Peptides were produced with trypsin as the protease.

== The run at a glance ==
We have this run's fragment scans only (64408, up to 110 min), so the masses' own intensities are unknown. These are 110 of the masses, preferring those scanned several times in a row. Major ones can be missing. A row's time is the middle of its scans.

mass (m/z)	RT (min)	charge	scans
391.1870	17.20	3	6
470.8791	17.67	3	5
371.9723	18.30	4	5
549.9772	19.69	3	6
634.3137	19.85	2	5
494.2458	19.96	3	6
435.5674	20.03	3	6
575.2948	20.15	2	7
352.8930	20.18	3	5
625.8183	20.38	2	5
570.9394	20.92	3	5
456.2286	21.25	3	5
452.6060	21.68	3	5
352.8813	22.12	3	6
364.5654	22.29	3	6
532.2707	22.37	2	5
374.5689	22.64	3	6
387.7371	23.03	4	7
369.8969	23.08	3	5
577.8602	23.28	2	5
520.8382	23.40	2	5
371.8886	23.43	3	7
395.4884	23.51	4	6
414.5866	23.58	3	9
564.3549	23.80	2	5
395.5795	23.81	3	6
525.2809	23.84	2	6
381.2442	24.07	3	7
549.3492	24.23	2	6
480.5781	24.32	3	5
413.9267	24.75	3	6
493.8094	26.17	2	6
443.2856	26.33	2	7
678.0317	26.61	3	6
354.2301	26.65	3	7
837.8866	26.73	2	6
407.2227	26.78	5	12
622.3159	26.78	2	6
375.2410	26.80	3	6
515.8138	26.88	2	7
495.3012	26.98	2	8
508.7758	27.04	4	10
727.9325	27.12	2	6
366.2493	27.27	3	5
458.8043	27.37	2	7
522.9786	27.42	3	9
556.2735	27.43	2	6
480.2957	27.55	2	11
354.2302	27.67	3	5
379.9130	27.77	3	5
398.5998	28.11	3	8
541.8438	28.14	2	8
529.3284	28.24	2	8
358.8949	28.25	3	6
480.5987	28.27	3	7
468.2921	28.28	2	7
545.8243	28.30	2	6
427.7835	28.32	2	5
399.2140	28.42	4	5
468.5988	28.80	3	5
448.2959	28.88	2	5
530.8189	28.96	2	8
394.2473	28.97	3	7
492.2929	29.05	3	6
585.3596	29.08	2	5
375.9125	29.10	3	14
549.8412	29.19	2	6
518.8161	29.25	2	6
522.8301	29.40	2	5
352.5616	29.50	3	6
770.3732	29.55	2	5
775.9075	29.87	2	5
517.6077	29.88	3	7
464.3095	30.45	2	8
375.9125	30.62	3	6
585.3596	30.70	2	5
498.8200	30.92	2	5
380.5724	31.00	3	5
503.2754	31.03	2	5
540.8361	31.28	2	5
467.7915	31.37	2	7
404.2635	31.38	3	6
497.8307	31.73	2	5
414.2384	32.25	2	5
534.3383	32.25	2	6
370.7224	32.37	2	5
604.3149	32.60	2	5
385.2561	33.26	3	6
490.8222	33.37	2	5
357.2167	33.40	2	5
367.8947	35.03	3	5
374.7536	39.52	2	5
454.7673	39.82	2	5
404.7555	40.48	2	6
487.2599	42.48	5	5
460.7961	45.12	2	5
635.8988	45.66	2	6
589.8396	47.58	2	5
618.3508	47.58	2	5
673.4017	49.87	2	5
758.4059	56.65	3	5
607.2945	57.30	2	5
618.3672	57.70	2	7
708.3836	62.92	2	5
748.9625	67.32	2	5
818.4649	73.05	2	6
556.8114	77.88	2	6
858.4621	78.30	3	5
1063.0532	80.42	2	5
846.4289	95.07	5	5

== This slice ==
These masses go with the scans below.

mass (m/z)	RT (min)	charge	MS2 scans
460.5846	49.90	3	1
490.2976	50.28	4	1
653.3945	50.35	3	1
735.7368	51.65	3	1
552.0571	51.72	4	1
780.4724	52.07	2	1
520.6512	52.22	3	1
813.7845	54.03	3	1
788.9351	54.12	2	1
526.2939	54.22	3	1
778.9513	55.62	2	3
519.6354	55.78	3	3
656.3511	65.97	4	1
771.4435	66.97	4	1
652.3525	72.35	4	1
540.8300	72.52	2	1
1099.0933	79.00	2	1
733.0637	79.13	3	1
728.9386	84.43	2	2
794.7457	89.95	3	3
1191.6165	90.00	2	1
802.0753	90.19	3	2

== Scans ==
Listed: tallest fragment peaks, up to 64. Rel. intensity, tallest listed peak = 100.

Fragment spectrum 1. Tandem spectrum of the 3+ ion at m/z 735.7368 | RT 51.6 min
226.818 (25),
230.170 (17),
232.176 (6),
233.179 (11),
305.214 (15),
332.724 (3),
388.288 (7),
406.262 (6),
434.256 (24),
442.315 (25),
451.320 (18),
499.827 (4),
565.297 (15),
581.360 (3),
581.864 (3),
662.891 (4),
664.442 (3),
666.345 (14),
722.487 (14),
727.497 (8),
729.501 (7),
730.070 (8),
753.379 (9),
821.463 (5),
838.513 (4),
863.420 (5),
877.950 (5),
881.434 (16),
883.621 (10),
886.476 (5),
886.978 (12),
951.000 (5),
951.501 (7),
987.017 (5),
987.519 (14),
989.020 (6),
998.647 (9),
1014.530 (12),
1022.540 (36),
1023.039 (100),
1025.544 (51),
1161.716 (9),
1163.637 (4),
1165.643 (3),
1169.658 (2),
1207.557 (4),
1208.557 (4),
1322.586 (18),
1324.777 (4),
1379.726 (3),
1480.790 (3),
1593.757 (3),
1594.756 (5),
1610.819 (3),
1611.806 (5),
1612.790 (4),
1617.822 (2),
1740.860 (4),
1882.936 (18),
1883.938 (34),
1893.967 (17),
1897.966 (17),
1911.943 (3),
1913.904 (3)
Labelled peaks: 451.320 [y1 +K(tmtpro)]; 883.621 [y2 +K(tmtpro)]; 442.315 [y2^2+]; 998.647 [y3 +D]; 499.827 [y3^2+]; 1161.716 [y4 +Y]; 581.360 [y4^2+]; 1324.777 [y5 +Y]; 662.891 [y5^2+]; 886.476 [y9^2+]; 434.256 [b1 +(tmtpro)-E]; 565.297 [b2 +M]; 666.345 [b3 +T]; 753.379 [b4 +S]; 881.434 [b5 +Q]; 1207.557 [b7 +YY]; 1322.586 [b8 +D]; 877.950 [b9^2+ +K(tmtpro)]; 863.420 [b5-H2O]; 406.262 [a1]; 730.070 [parent-NH3^3+]; 305.214 [whole tag]; 581.864 [y4^2+ isotope]; 1208.557 [b7 isotope]
Match: (tmtpro)-EMTSQYYDK(tmtpro)K(tmtpro)
Estimated probability: 0.99

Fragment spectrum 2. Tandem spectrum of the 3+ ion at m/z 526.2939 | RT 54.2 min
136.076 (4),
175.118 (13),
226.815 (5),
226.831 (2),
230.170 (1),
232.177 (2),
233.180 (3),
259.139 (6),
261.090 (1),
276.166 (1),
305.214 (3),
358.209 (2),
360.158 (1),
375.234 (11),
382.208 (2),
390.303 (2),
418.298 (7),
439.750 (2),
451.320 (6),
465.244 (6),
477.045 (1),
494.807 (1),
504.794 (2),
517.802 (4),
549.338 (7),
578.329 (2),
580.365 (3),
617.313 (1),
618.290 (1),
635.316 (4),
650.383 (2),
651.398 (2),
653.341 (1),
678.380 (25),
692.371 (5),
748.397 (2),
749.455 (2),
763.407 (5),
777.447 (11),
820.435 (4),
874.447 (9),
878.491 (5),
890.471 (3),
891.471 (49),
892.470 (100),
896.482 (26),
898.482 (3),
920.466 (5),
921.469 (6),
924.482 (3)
Labelled peaks: 451.320 [y1 +K(tmtpro)]; 580.365 [y2 +E]; 651.398 [y3 +A]; 465.244 [b1 +(tmtpro)-C(cam)]; 578.329 [b2 +L]; 692.371 [b3 +N]; 763.407 [b4 +A]; 136.076 [Imm-Y]; 305.214 [whole tag]
Match: (tmtpro)-C(cam)LNAYAEK(tmtpro)
Estimated probability: 0.90

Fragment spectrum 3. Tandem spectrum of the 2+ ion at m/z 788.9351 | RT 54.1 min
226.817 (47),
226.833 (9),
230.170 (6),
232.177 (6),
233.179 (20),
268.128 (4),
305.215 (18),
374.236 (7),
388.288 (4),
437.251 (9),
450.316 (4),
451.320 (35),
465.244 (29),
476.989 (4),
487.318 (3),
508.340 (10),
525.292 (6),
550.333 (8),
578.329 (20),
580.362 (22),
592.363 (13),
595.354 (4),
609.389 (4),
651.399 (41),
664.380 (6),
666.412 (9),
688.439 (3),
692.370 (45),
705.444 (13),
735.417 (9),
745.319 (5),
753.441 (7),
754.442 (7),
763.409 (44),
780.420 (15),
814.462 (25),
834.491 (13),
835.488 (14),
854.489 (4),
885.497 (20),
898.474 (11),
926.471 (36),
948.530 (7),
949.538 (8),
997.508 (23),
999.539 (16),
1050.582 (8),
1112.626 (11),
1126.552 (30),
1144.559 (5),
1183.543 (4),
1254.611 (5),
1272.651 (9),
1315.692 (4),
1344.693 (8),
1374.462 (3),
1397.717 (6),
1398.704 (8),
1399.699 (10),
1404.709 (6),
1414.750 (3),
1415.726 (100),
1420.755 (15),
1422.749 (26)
The same neutral mass as scan 2, at another charge and at about the same time. Shared peaks include that scan's b1, b2, b3, b4, y1, y2 and y3.
Labelled peaks: 451.320 [y1 +K(tmtpro)]; 580.362 [y2 +E]; 651.399 [y3 +A]; 814.462 [y4 +Y]; 885.497 [y5 +A]; 999.539 [y6 +N]; 1112.626 [y7 +L]; 465.244 [b1 +(tmtpro)-C(cam)]; 578.329 [b2 +L]; 692.370 [b3 +N]; 763.409 [b4 +A]; 926.471 [b5 +Y]; 997.508 [b6 +A]; 1126.552 [b7 +E]; 437.251 [a1]; 550.333 [a2]; 664.380 [a3]; 735.417 [a4]; 898.474 [a5]; 780.420 [parent-NH3^2+]; 305.215 [whole tag]
Match: (tmtpro)-C(cam)LNAYAEK(tmtpro)
Estimated probability: 0.99
Looks chimeric with: (tmtpro)-SLSIENTPSTSSTSGTGK(tmtpro) (3+, m/z 788.09): 508.340 [y2]; 592.363 [b3]; 609.389 [y3]; 666.412 [y4]; 705.444 [b4]; 753.441 [y5]; 834.491 [b5]; 854.489 [y6]; 948.530 [b6]

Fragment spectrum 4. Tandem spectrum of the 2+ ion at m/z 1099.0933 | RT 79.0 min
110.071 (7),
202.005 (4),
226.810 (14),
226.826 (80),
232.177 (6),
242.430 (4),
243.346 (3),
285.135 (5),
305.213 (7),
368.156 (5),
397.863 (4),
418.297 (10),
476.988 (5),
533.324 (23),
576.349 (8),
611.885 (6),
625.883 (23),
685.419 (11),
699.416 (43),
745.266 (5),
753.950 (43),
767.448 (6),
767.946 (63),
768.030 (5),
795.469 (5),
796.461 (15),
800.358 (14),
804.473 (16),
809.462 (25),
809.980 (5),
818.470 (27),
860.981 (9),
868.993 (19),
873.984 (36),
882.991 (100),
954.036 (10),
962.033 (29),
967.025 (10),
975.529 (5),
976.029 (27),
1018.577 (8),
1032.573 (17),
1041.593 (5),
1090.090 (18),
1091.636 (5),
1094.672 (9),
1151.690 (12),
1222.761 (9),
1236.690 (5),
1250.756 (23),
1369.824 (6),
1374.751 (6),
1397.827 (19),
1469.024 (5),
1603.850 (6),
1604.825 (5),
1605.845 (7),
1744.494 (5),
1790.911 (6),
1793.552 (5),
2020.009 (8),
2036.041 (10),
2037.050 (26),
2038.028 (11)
Labelled peaks: 800.358 [y6]; 418.297 [b1 +(tmtpro)-I]; 533.324 [b2 +D]; 1094.672 [b4 +K(tmtpro)E]; 1151.690 [b5 +G]; 1250.756 [b6 +V]; 625.883 [b6^2+]; 1397.827 [b7 +F]; 699.416 [b7^2+]; 767.946 [b8^2+ +H]; 818.470 [b9^2+ +T]; 882.991 [b10^2+ +E]; 976.029 [b11^2+ +W]; 1032.573 [b12^2+ +L]; 809.462 [b9-H2O^2+]; 873.984 [b10-H2O^2+]; 967.025 [b11-H2O^2+]; 1222.761 [a6]; 1369.824 [a7]; 1090.090 [parent-H2O^2+]; 285.135 [internal-FH]; 368.156 [internal-HTE]; 110.071 [Imm-H]; 305.213 [whole tag]
Match: (tmtpro)-IDK(tmtpro)EGVFHTEWLD
Estimated probability: 0.99

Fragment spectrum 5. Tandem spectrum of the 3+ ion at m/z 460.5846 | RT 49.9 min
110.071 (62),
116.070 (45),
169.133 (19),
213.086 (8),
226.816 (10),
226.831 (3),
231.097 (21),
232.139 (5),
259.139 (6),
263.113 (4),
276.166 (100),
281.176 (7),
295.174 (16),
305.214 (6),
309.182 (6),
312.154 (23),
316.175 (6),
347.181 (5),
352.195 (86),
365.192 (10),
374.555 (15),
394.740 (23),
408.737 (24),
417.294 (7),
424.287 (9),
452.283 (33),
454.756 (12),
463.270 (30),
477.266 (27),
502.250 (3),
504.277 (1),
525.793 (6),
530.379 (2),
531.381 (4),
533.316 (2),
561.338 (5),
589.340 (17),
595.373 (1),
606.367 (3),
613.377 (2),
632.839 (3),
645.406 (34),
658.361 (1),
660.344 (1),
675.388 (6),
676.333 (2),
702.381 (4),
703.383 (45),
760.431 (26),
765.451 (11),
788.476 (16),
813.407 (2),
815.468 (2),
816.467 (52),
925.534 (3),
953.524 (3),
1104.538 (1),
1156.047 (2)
Labelled peaks: 116.070 [y1 +P]; 231.097 [y2 +D]; 452.283 [b1 +(tmtpro)-F]; 589.340 [b2 +H]; 295.174 [b2^2+]; 703.383 [b3 +N]; 352.195 [b3^2+]; 816.467 [b4 +I]; 408.737 [b4^2+]; 953.524 [b5 +H]; 477.266 [b5^2+]; 525.793 [b6^2+ +P]; 632.839 [b8^2+ +VD]; 213.086 [y2-H2O]; 312.154 [y3-H2O]; 424.287 [a1]; 675.388 [a3]; 788.476 [a4]; 925.534 [a5]; 365.192 [internal-HNI]; 502.250 [internal-HNIH]; 110.071 [Imm-H]; 305.214 [whole tag]
Match: (tmtpro)-FHNIHPVDP
Estimated probability: 0.99

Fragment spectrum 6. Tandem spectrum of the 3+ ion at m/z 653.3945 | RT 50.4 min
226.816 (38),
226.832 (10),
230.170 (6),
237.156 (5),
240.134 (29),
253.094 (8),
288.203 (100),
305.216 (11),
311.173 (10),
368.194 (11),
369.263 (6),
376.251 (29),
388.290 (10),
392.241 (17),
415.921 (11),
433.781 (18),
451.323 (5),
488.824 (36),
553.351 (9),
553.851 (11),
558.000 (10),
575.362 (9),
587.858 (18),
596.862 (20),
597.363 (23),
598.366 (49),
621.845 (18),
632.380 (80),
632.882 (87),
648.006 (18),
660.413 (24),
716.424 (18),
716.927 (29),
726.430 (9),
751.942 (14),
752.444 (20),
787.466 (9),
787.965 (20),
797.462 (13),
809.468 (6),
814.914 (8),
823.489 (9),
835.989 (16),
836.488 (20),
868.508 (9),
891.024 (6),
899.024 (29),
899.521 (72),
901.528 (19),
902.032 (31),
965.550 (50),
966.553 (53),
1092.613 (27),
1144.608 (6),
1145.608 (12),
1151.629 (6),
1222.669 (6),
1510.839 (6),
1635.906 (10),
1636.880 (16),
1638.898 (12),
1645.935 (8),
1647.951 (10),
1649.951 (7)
Labelled peaks: 288.203 [y2 +LR]; 809.468 [y7]; 1092.613 [y10 +PSV]; 369.263 [b1^2+ +(tmtpro)-K(tmtpro)]; 433.781 [b2^2+ +E]; 575.362 [b5^2+ +PSV]; 660.413 [b7^2+ +VA]; 835.989 [b10^2+ +VHD]; 311.173 [y5-H2O^2+]; 305.216 [whole tag]; 836.488 [b10^2+ isotope]
Match: (tmtpro)-K(tmtpro)EPSVVAVHDLR
Estimated probability: 0.90
Looks chimeric with: (tmtpro)-APAK(tmtpro)ESAPAAAAPAAQPALAAR (4+, m/z 653.13): 598.366 [y6]; 726.430 [y7]; 797.462 [y8]; 965.550 [y10]

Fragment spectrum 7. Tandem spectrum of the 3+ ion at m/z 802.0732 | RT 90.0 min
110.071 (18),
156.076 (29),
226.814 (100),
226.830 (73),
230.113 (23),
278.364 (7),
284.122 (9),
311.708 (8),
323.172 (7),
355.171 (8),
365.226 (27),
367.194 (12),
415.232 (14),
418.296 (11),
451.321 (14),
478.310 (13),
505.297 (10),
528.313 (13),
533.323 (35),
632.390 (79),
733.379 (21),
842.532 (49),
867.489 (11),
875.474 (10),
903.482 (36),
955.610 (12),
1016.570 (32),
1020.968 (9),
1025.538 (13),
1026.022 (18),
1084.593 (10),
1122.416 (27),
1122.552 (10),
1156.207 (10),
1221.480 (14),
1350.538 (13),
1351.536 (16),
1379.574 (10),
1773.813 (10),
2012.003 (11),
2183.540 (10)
Labelled peaks: 156.076 [y1 +H]; 355.171 [y3 +QA]; 1122.416 [y10]; 1221.480 [y11 +V]; 1350.538 [y12 +E]; 418.296 [b1 +(tmtpro)-L]; 533.323 [b2 +D]; 632.390 [b3 +V]; 842.532 [b5 +PL]; 955.610 [b6 +L]; 110.071 [Imm-H]; 1351.536 [y12 isotope]
Match: (tmtpro)-LDVPLLVEVGSGENWDQAH, carrying a sodium ion in place of a proton (+21.982 Da) at an undetermined site
Estimated probability: 0.60
Other candidates: (tmtpro)-IDVPLLVEVGSGENWDQAH and a sodium ion in place of a proton (+21.982 Da), position not fixed by the fragments (prob. 0.30)
The sequence fits with Ile and with Leu.

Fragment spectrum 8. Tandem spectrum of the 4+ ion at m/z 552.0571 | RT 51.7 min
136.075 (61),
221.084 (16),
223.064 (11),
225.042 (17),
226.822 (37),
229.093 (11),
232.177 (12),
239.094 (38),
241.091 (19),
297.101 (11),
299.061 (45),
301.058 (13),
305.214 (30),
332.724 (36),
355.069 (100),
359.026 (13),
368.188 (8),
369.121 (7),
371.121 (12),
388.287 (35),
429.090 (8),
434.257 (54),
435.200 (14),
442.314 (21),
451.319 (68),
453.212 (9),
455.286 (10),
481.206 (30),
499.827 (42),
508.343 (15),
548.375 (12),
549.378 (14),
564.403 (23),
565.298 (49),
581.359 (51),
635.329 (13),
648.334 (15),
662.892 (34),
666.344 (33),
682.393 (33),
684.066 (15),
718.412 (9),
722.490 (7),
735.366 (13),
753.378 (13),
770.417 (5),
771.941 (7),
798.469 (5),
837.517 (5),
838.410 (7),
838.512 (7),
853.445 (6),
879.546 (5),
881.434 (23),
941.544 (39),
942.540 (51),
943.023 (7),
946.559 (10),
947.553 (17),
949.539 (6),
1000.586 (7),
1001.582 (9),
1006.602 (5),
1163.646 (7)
The same neutral mass as scan 1, at another charge and at about the same time. Recurring here: that scan's b3, b4, b5, y1, y2^2+, y3^2+, y4^2+ and y5^2+.
Labelled peaks: 451.319 [y1 +K(tmtpro)]; 442.314 [y2^2+ +K(tmtpro)]; 499.827 [y3^2+ +D]; 581.359 [y4^2+ +Y]; 662.892 [y5^2+ +Y]; 434.257 [b1 +(tmtpro)-E]; 565.298 [b2 +M]; 666.344 [b3 +T]; 753.378 [b4 +S]; 881.434 [b5 +Q]; 718.412 [y6-NH3^2+]; 648.334 [b3-H2O]; 735.366 [b4-H2O]; 853.445 [a5]; 136.075 [Imm-Y]; 305.214 [whole tag]
Match: (tmtpro)-EMTSQYYDK(tmtpro)K(tmtpro)
Estimated probability: 0.99

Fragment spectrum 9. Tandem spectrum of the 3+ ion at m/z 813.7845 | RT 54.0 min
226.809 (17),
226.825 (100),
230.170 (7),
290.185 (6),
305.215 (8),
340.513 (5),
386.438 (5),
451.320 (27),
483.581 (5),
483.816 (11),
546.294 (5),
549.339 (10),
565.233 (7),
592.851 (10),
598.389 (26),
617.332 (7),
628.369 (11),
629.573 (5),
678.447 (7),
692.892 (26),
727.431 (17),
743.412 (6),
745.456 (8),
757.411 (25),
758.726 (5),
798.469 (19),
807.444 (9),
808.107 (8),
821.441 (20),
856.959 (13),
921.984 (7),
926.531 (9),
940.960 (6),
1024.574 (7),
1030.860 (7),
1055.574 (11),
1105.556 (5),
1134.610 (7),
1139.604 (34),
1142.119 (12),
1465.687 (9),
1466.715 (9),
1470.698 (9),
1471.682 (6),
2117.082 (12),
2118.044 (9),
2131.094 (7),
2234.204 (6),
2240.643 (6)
Labelled peaks: 451.320 [y1 +K(tmtpro)]; 598.389 [y2 +F]; 727.431 [y3 +E]; 798.469 [y4 +A]; 926.531 [y5 +Q]; 1055.574 [y6 +E]; 483.816 [b3^2+ +(tmtpro)-K(tmtpro)QT]; 549.339 [b4^2+ +M]; 592.851 [b5^2+ +S]; 628.369 [b6^2+ +A]; 692.892 [b7^2+ +E]; 757.411 [b8^2+ +E]; 821.441 [b9^2+ +Q]; 856.959 [b10^2+ +A]; 808.107 [parent-NH3^3+]; 305.215 [whole tag]
Match: (tmtpro)-K(tmtpro)QTMSAEEQAEFK(tmtpro)
Estimated probability: 0.99

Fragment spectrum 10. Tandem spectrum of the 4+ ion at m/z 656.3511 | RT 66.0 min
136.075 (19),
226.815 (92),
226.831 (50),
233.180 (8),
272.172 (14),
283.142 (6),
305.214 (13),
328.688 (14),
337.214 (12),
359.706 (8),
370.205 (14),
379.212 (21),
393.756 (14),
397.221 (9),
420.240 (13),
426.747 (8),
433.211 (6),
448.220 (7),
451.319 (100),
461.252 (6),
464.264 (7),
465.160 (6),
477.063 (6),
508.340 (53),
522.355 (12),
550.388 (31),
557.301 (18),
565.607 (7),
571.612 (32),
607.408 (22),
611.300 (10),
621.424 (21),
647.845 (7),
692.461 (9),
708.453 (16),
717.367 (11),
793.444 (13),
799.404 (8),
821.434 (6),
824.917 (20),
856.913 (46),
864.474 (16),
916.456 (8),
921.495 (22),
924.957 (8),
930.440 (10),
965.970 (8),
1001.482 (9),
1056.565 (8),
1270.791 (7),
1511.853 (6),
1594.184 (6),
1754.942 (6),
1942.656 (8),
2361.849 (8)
Labelled peaks: 451.319 [y1 +K(tmtpro)]; 550.388 [y2 +V]; 621.424 [y3 +A]; 692.461 [y4 +A]; 420.240 [b1 +(tmtpro)-D]; 557.301 [b2 +H]; 328.688 [b3^2+ +V]; 379.212 [b4^2+ +T]; 464.264 [b6^2+ +LG]; 1056.565 [b7 +E]; 799.404 [b12^2+]; 856.913 [b13^2+ +D]; 571.612 [b13^3+]; 930.440 [b14^2+ +F]; 965.970 [b15^2+ +A]; 1001.482 [b16^2+ +A]; 370.205 [b4-H2O^2+]; 426.747 [b5-H2O^2+]; 305.214 [whole tag]
Match: (tmtpro)-DHVTLGEM(ox)HSGLDFAAAVK(tmtpro)
Estimated probability: 0.99

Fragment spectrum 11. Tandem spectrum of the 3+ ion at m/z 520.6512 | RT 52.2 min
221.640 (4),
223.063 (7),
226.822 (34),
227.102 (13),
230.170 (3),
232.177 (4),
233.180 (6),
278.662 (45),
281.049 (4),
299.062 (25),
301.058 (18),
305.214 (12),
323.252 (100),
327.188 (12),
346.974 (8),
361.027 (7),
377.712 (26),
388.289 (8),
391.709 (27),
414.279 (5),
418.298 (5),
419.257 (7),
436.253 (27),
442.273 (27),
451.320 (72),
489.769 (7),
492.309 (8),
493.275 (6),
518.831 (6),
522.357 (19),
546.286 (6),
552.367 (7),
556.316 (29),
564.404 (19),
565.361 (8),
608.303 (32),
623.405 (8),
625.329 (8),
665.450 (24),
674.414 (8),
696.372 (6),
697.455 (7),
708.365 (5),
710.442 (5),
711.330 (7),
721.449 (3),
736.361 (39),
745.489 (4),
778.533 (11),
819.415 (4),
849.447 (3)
Labelled peaks: 451.320 [y1 +K(tmtpro)]; 564.404 [y2 +L]; 665.450 [y3 +T]; 778.533 [y4 +L]; 442.273 [b1 +(tmtpro)-H]; 221.640 [b1^2+]; 556.316 [b2 +N]; 278.662 [b2^2+]; 327.188 [b3^2+ +P]; 391.709 [b4^2+ +E]; 489.769 [b6-H2O^2+]; 414.279 [a1]; 305.214 [whole tag]
Match: (tmtpro)-HNPELTLK(tmtpro)
Estimated probability: 0.99

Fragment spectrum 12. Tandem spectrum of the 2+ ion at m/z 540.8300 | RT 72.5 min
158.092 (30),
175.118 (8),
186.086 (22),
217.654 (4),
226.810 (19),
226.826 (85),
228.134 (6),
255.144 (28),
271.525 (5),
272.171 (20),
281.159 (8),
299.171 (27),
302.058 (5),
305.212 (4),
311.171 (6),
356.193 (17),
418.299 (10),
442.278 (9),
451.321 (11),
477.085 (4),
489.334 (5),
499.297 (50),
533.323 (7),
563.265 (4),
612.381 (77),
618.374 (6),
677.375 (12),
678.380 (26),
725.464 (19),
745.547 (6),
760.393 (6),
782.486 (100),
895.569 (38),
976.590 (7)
Labelled peaks: 175.118 [y1 +R]; 272.171 [y2 +P]; 442.278 [y4 +GI]; 499.297 [y5 +G]; 612.381 [y6 +L]; 725.464 [y7 +I]; 782.486 [y8 +G]; 895.569 [y9 +L]; 186.086 [b2 +NA]; 299.171 [b3 +L]; 356.193 [b4 +G]; 255.144 [y2-NH3]; 281.159 [b3-H2O]; 158.092 [a2]; 228.134 [internal-LGG]
Match: NALGILGGIPR
Estimated probability: 0.99

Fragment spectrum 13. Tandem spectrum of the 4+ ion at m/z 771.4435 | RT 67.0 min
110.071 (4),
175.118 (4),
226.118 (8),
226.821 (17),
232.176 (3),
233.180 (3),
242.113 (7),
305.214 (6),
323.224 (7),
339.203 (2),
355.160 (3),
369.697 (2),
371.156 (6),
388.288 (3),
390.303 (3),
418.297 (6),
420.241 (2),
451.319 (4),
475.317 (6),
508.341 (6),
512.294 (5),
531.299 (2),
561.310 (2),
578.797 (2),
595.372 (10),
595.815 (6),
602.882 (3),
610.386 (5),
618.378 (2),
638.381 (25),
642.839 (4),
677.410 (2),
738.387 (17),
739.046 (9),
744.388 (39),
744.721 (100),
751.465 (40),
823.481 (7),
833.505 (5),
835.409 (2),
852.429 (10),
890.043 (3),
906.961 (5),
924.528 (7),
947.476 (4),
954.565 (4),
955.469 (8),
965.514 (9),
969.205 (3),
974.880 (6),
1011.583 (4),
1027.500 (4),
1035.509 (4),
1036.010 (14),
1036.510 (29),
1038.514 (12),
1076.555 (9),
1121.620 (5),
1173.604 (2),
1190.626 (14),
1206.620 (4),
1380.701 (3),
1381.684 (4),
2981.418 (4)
Labelled peaks: 451.319 [y1 +K(tmtpro)]; 508.341 [y2 +G]; 595.372 [y3 +S]; 823.481 [y5 +DI]; 924.528 [y6 +T]; 531.299 [y7^2+ +H]; 677.410 [b4]; 833.505 [b10^2+]; 890.043 [b11^2+ +L]; 954.565 [b12^2+ +E]; 1011.583 [b13^2+ +N]; 1121.620 [b15-H2O^2+]; 110.071 [Imm-H]; 305.214 [whole tag]
Match: (tmtpro)-TGTLTQDK(tmtpro)IVLENHTDISGK(tmtpro)
Estimated probability: 0.90

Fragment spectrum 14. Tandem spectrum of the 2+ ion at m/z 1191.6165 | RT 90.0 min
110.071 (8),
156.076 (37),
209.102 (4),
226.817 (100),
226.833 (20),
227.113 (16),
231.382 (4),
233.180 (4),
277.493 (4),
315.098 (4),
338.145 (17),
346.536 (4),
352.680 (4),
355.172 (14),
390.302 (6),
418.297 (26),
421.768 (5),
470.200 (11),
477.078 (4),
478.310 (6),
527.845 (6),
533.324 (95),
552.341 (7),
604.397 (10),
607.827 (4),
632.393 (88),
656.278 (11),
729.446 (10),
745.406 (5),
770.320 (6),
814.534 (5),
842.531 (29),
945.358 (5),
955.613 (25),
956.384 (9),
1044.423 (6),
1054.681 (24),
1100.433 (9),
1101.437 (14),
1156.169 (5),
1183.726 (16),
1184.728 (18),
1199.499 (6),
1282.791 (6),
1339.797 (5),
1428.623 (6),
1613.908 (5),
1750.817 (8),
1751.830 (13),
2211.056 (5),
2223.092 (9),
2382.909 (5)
Labelled peaks: 156.076 [y1 +H]; 227.113 [y2 +A]; 355.172 [y3 +Q]; 470.200 [y4 +D]; 656.278 [y5 +W]; 770.320 [y6 +N]; 956.384 [y8 +GE]; 1100.433 [y10 +GS]; 1199.499 [y11 +V]; 418.297 [b1 +(tmtpro)-L]; 533.324 [b2 +D]; 632.393 [b3 +V]; 729.446 [b4 +P]; 842.531 [b5 +L]; 955.613 [b6 +L]; 1054.681 [b7 +V]; 1183.726 [b8 +E]; 1282.791 [b9 +V]; 209.102 [y2-H2O]; 338.145 [y3-NH3]; 390.302 [a1]; 604.397 [a3]; 814.534 [a5]; 552.341 [internal-PLLVE]; 110.071 [Imm-H]; 1184.728 [b8 isotope]
Match: (tmtpro)-LDVPLLVEVGSGENWDQAH
Estimated probability: 0.50
Other candidates: (tmtpro)-IDVPLLVEVGSGENWDQAH (prob. 0.50)
The sequence fits with Ile and with Leu.

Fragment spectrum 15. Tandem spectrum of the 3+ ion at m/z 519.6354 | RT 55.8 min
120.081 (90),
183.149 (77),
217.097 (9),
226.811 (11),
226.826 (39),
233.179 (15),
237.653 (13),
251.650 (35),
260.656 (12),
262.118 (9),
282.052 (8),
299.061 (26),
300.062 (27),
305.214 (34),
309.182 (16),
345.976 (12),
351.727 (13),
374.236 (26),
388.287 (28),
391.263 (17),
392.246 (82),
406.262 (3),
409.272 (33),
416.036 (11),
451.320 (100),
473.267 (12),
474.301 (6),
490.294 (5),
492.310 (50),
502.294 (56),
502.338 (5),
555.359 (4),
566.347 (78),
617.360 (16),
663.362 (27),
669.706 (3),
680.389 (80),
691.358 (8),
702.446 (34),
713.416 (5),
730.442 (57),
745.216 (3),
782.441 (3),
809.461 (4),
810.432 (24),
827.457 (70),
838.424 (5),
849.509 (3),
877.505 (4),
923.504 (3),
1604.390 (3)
Labelled peaks: 451.320 [y1 +K(tmtpro)]; 566.347 [y2 +D]; 680.389 [y3 +N]; 827.457 [y4 +F]; 392.246 [b1 +(tmtpro)-S]; 617.360 [b3 +QP]; 730.442 [b4 +I]; 877.505 [b5 +F]; 663.362 [y3-NH3]; 810.432 [y4-NH3]; 502.294 [b2-H2O]; 713.416 [b4-NH3]; 492.310 [a2]; 702.446 [a4]; 849.509 [a5]; 262.118 [internal-FN]; 120.081 [Imm-F]; 305.214 [whole tag]
Match: (tmtpro)-SQPIFNDK(tmtpro)
Estimated probability: 0.99

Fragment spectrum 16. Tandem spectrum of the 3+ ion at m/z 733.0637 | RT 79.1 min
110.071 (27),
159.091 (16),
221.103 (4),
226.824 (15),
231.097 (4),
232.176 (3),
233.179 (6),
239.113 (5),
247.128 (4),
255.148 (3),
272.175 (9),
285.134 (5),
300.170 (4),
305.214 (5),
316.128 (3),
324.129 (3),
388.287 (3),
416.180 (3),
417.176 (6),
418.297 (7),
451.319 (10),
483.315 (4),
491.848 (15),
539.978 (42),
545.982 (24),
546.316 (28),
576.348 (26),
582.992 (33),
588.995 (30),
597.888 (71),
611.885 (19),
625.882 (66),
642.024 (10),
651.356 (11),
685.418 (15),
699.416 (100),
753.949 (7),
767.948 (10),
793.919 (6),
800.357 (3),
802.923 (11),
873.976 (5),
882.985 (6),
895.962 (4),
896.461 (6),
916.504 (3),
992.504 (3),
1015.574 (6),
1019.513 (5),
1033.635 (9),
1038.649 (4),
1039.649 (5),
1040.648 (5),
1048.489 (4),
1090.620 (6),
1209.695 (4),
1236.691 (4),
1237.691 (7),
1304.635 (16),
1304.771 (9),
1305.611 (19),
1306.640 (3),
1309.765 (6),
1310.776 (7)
Same neutral mass as scan 4, at another charge and at about the same time. Shared peaks include scan 4's b1, b6^2+, b7^2+, b8^2+, b10^2+ and y6.
Labelled peaks: 247.128 [y2 +LD]; 800.357 [y6]; 418.297 [b1 +(tmtpro)-I]; 483.315 [b3^2+ +DK(tmtpro)]; 576.348 [b5^2+ +EG]; 625.882 [b6^2+ +V]; 699.416 [b7^2+ +F]; 767.948 [b8^2+ +H]; 882.985 [b10^2+ +TE]; 873.976 [b10-H2O^2+]; 417.176 [internal-TEW]; 110.071 [Imm-H]; 159.091 [Imm-W]; 305.214 [whole tag]
Match: (tmtpro)-IDK(tmtpro)EGVFHTEWLD
Estimated probability: 0.99

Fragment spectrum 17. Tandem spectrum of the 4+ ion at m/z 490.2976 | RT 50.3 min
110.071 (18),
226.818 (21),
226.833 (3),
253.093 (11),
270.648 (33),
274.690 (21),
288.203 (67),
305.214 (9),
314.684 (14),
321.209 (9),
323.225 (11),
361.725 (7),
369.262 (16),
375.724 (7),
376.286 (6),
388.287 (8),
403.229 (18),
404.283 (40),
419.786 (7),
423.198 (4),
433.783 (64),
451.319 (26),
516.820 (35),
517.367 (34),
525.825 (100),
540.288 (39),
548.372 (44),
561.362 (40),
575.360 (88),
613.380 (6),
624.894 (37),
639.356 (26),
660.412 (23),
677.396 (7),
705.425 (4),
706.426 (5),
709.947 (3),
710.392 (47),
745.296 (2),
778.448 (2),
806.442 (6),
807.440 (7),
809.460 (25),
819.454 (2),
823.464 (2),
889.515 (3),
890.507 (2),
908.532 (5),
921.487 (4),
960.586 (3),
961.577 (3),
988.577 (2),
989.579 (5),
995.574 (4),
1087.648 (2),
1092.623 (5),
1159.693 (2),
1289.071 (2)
The same neutral mass as scan 6, at another charge and at about the same time. The peaks in common include scan 6's b1^2+, b2^2+, b5^2+, b7^2+, y2, y7 and y10.
Labelled peaks: 288.203 [y2 +LR]; 403.229 [y3 +D]; 540.288 [y4 +H]; 270.648 [y4^2+]; 639.356 [y5 +V]; 710.392 [y6 +A]; 809.460 [y7 +V]; 908.532 [y8 +V]; 1092.623 [y10 +PS]; 369.262 [b1^2+ +(tmtpro)-K(tmtpro)]; 433.783 [b2^2+ +E]; 525.825 [b4^2+ +PS]; 575.360 [b5^2+ +V]; 624.894 [b6^2+ +V]; 660.412 [b7^2+ +A]; 709.947 [b8^2+ +V]; 516.820 [b4-H2O^2+]; 253.093 [internal-HD]; 423.198 [internal-AVHD]; 110.071 [Imm-H]; 305.214 [whole tag]
Match: (tmtpro)-K(tmtpro)EPSVVAVHDLR
Estimated probability: 0.99

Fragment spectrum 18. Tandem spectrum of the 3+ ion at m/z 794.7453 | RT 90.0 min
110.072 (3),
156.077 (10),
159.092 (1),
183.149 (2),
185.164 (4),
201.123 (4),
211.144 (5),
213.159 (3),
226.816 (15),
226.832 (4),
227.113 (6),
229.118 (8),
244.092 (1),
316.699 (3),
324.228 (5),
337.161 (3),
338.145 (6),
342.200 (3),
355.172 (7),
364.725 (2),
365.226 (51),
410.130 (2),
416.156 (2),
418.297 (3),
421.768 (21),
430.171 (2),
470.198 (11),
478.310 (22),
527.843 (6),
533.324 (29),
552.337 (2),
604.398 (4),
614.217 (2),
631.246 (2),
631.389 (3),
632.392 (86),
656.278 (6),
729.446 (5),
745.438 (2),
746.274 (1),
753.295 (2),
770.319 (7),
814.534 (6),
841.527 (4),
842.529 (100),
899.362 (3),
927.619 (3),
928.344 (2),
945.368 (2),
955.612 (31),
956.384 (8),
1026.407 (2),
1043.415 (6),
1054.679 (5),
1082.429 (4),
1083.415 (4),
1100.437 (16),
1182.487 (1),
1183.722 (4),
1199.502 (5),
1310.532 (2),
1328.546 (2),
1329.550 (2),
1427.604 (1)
Labelled peaks: 156.077 [y1 +H]; 227.113 [y2 +A]; 355.172 [y3 +Q]; 470.198 [y4 +D]; 656.278 [y5 +W]; 770.319 [y6 +N]; 899.362 [y7 +E]; 956.384 [y8 +G]; 1043.415 [y9 +S]; 1100.437 [y10 +G]; 1199.502 [y11 +V]; 1328.546 [y12 +E]; 1427.604 [y13 +V]; 418.297 [b1 +(tmtpro)-L]; 533.324 [b2 +D]; 632.392 [b3 +V]; 729.446 [b4 +P]; 842.529 [b5 +L]; 955.612 [b6 +L]; 1054.679 [b7 +V]; 1183.722 [b8 +E]; 337.161 [y3-H2O]; 338.145 [y3-NH3]; 753.295 [y6-NH3]; 1082.429 [y10-H2O]; 1083.415 [y10-NH3]; 1182.487 [y11-NH3]; 1310.532 [y12-H2O]; 604.398 [a3]; 814.534 [a5]; 927.619 [a6]; 183.149 [internal-PL-CO]; 185.164 [internal-LV-CO]; 201.123 [internal-VE-CO]; 211.144 [internal-PL]; 213.159 [internal-LV]; 229.118 [internal-VE]; 244.092 [internal-EN]; 324.228 [internal-PLL]; 342.200 [internal-LVE]; 416.156 [internal-NWD]; 430.171 [internal-ENW]; 552.337 [internal-PLLVE]; 110.072 [Imm-H]; 159.092 [Imm-W]; 1329.550 [y12 isotope]
Match: (tmtpro)-LDVPLLVEVGSGENWDQAH
Estimated probability: 0.50
Other candidates: (tmtpro)-IDVPLLVEVGSGENWDQAH (prob. 0.50)
The sequence fits with Ile and with Leu.

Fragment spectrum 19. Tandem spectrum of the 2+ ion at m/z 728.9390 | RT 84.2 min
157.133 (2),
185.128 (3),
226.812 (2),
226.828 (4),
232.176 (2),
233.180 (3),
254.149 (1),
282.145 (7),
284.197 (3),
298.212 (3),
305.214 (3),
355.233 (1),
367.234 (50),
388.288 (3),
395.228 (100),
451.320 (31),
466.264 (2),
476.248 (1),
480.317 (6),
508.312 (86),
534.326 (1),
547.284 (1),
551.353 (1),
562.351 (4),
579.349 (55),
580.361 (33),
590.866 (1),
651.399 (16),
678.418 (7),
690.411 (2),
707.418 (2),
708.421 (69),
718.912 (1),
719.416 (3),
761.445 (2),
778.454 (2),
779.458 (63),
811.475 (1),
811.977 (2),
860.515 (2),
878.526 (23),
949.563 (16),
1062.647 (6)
Labelled peaks: -
Match: unassigned

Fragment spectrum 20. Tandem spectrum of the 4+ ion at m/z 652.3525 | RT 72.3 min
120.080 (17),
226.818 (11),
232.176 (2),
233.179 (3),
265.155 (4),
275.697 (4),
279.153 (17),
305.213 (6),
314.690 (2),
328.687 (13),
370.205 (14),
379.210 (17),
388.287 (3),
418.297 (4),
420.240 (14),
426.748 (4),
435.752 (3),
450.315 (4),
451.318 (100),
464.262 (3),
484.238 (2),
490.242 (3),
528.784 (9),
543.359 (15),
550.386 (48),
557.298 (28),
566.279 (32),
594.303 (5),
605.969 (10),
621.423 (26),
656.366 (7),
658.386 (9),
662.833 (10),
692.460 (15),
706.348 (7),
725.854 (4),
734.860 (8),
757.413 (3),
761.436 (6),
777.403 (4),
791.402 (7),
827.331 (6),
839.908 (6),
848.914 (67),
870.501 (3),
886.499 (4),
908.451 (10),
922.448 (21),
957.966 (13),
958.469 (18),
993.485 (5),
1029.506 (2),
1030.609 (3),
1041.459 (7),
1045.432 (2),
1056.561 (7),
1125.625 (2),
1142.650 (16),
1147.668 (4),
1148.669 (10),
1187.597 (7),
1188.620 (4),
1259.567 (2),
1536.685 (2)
Relative to scan 10, this peptide measures about 15.99 Da lighter. Shared peaks include scan 10's b3^2+, b4^2+, b6^2+, b7, y1, y2, y3 and y4. Shifted by that mass, divided by the ion's charge: scan 10's b12^2+ to 791.402, b13^2+ to 848.914, b13^3+ to 566.279, b14^2+ to 922.448, b15^2+ to 957.966.
Labelled peaks: 451.318 [y1 +K(tmtpro)]; 550.386 [y2 +V]; 275.697 [y2^2+]; 621.423 [y3 +A]; 692.460 [y4 +A]; 420.240 [b1 +(tmtpro)-D]; 557.298 [b2 +H]; 279.153 [b2^2+]; 656.366 [b3 +V]; 328.687 [b3^2+]; 757.413 [b4 +T]; 379.210 [b4^2+]; 870.501 [b5 +L]; 435.752 [b5^2+]; 464.262 [b6^2+ +G]; 1056.561 [b7 +E]; 528.784 [b7^2+]; 1187.597 [b8 +M]; 594.303 [b8^2+]; 662.833 [b9^2+ +H]; 706.348 [b10^2+ +S]; 734.860 [b11^2+ +G]; 490.242 [b11^3+]; 791.402 [b12^2+ +L]; 848.914 [b13^2+ +D]; 566.279 [b13^3+]; 922.448 [b14^2+ +F]; 957.966 [b15^2+ +A]; 993.485 [b16^2+ +A]; 370.205 [b4-H2O^2+]; 426.748 [b5-H2O^2+]; 725.854 [b11-H2O^2+]; 839.908 [b13-H2O^2+]; 120.080 [Imm-F]; 305.213 [whole tag]; 958.469 [b15^2+ isotope]
Match: (tmtpro)-DHVTLGEMHSGLDFAAAVK(tmtpro)
Estimated probability: 0.99
Looks chimeric with: (tmtpro)-ILDDGVLVR (2+, m/z 652.40): 543.359 [y5]; 658.386 [y6]; 761.436 [b4]; 886.499 [y8]; 1030.609 [b7]

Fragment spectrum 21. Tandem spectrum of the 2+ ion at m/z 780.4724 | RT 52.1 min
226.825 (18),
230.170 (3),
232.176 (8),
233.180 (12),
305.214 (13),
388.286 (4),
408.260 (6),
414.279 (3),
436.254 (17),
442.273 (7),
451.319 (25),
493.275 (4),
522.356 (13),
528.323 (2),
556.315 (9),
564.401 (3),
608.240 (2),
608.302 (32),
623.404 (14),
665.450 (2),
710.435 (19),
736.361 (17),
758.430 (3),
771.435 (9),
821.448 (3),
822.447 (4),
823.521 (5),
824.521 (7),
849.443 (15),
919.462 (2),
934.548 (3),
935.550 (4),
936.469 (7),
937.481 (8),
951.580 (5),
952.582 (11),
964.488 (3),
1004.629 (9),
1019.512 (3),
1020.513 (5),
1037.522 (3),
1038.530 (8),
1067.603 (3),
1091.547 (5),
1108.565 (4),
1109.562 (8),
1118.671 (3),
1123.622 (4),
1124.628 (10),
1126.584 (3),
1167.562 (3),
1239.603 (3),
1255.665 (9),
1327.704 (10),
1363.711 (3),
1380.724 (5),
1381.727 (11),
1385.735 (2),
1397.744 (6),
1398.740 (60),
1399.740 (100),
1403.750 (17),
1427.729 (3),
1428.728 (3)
The same neutral mass as scan 11, at another charge and at about the same time. Shared peaks include scan 11's b1, b2, y1, y2 and y3.
Labelled peaks: 451.319 [y1 +K(tmtpro)]; 564.401 [y2 +L]; 665.450 [y3 +T]; 1004.629 [y6 +PEL]; 1118.671 [y7 +N]; 442.273 [b1 +(tmtpro)-H]; 556.315 [b2 +N]; 414.279 [a1]; 528.323 [a2]; 305.214 [whole tag]
Match: (tmtpro)-HNPELTLK(tmtpro)
Estimated probability: 0.90
Looks chimeric with: (tmtpro)-MGDQLSTAK(tmtpro) (2+, m/z 779.94): 493.275 [b2]; 522.356 [y2]; 608.302 [b3]; 623.404 [y3]; 710.435 [y4]; 736.361 [b4]; 823.521 [y5]; 849.443 [b5]; 951.580 [y6]; 1037.522 [b7]; 1108.565 [b8]; 1123.622 [y8]

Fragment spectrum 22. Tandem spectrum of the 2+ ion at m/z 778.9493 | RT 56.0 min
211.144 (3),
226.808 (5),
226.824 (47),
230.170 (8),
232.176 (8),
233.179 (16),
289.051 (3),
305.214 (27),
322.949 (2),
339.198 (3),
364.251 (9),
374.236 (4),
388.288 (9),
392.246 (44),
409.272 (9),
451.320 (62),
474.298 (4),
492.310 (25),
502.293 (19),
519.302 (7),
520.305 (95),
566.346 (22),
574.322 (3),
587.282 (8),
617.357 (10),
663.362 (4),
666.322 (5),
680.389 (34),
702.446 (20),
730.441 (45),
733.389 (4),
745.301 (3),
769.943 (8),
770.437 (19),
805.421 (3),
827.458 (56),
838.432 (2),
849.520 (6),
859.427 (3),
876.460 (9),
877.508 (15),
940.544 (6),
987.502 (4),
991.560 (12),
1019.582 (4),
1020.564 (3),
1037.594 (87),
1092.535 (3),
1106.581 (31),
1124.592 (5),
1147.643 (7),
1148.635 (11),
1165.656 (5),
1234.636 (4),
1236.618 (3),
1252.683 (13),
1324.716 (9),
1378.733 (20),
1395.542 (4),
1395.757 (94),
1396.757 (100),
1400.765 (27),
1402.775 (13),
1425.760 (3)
Same neutral mass as scan 15, at another charge and at about the same time. Shared peaks include that scan's b1, b3, b4, b5, y1, y2, y3 and y4.
Labelled peaks: 451.320 [y1 +K(tmtpro)]; 566.346 [y2 +D]; 680.389 [y3 +N]; 827.458 [y4 +F]; 940.544 [y5 +I]; 1037.594 [y6 +P]; 519.302 [y6^2+]; 1165.656 [y7 +Q]; 392.246 [b1 +(tmtpro)-S]; 520.305 [b2 +Q]; 617.357 [b3 +P]; 730.441 [b4 +I]; 877.508 [b5 +F]; 991.560 [b6 +N]; 1106.581 [b7 +D]; 663.362 [y3-NH3]; 1019.582 [y6-H2O]; 1020.564 [y6-NH3]; 1147.643 [y7-H2O]; 1148.635 [y7-NH3]; 574.322 [y7-H2O^2+]; 502.293 [b2-H2O]; 364.251 [a1]; 492.310 [a2]; 702.446 [a4]; 849.520 [a5]; 769.943 [parent-H2O^2+]; 770.437 [parent-NH3^2+]; 211.144 [internal-PI]; 587.282 [internal-PIFND]; 305.214 [whole tag]
Match: (tmtpro)-SQPIFNDK(tmtpro)
Estimated probability: 0.99

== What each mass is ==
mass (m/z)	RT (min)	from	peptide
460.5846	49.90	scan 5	(tmtpro)-FHNIHPVDP
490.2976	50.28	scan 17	(tmtpro)-K(tmtpro)EPSVVAVHDLR
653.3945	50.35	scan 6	(tmtpro)-K(tmtpro)EPSVVAVHDLR
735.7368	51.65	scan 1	(tmtpro)-EMTSQYYDK(tmtpro)K(tmtpro)
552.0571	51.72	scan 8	(tmtpro)-EMTSQYYDK(tmtpro)K(tmtpro)
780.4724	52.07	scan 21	(tmtpro)-HNPELTLK(tmtpro)
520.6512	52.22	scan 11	(tmtpro)-HNPELTLK(tmtpro)
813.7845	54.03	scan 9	(tmtpro)-K(tmtpro)QTMSAEEQAEFK(tmtpro)
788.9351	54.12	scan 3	(tmtpro)-C(cam)LNAYAEK(tmtpro)
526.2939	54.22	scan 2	(tmtpro)-C(cam)LNAYAEK(tmtpro)
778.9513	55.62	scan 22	(tmtpro)-SQPIFNDK(tmtpro)
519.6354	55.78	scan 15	(tmtpro)-SQPIFNDK(tmtpro)
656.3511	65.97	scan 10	(tmtpro)-DHVTLGEM(ox)HSGLDFAAAVK(tmtpro)
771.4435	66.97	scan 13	(tmtpro)-TGTLTQDK(tmtpro)IVLENHTDISGK(tmtpro)
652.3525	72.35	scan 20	(tmtpro)-DHVTLGEMHSGLDFAAAVK(tmtpro)
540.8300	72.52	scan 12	NALGILGGIPR
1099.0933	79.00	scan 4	(tmtpro)-IDK(tmtpro)EGVFHTEWLD
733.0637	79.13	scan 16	(tmtpro)-IDK(tmtpro)EGVFHTEWLD
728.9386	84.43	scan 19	unknown
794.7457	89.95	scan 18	(tmtpro)-LDVPLLVEVGSGENWDQAH (I or L uncertain)
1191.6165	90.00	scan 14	(tmtpro)-LDVPLLVEVGSGENWDQAH (I or L uncertain)
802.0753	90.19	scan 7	(tmtpro)-LDVPLLVEVGSGENWDQAH with a sodium ion in place of a proton (+21.982 Da) (unlocalised) (I or L uncertain)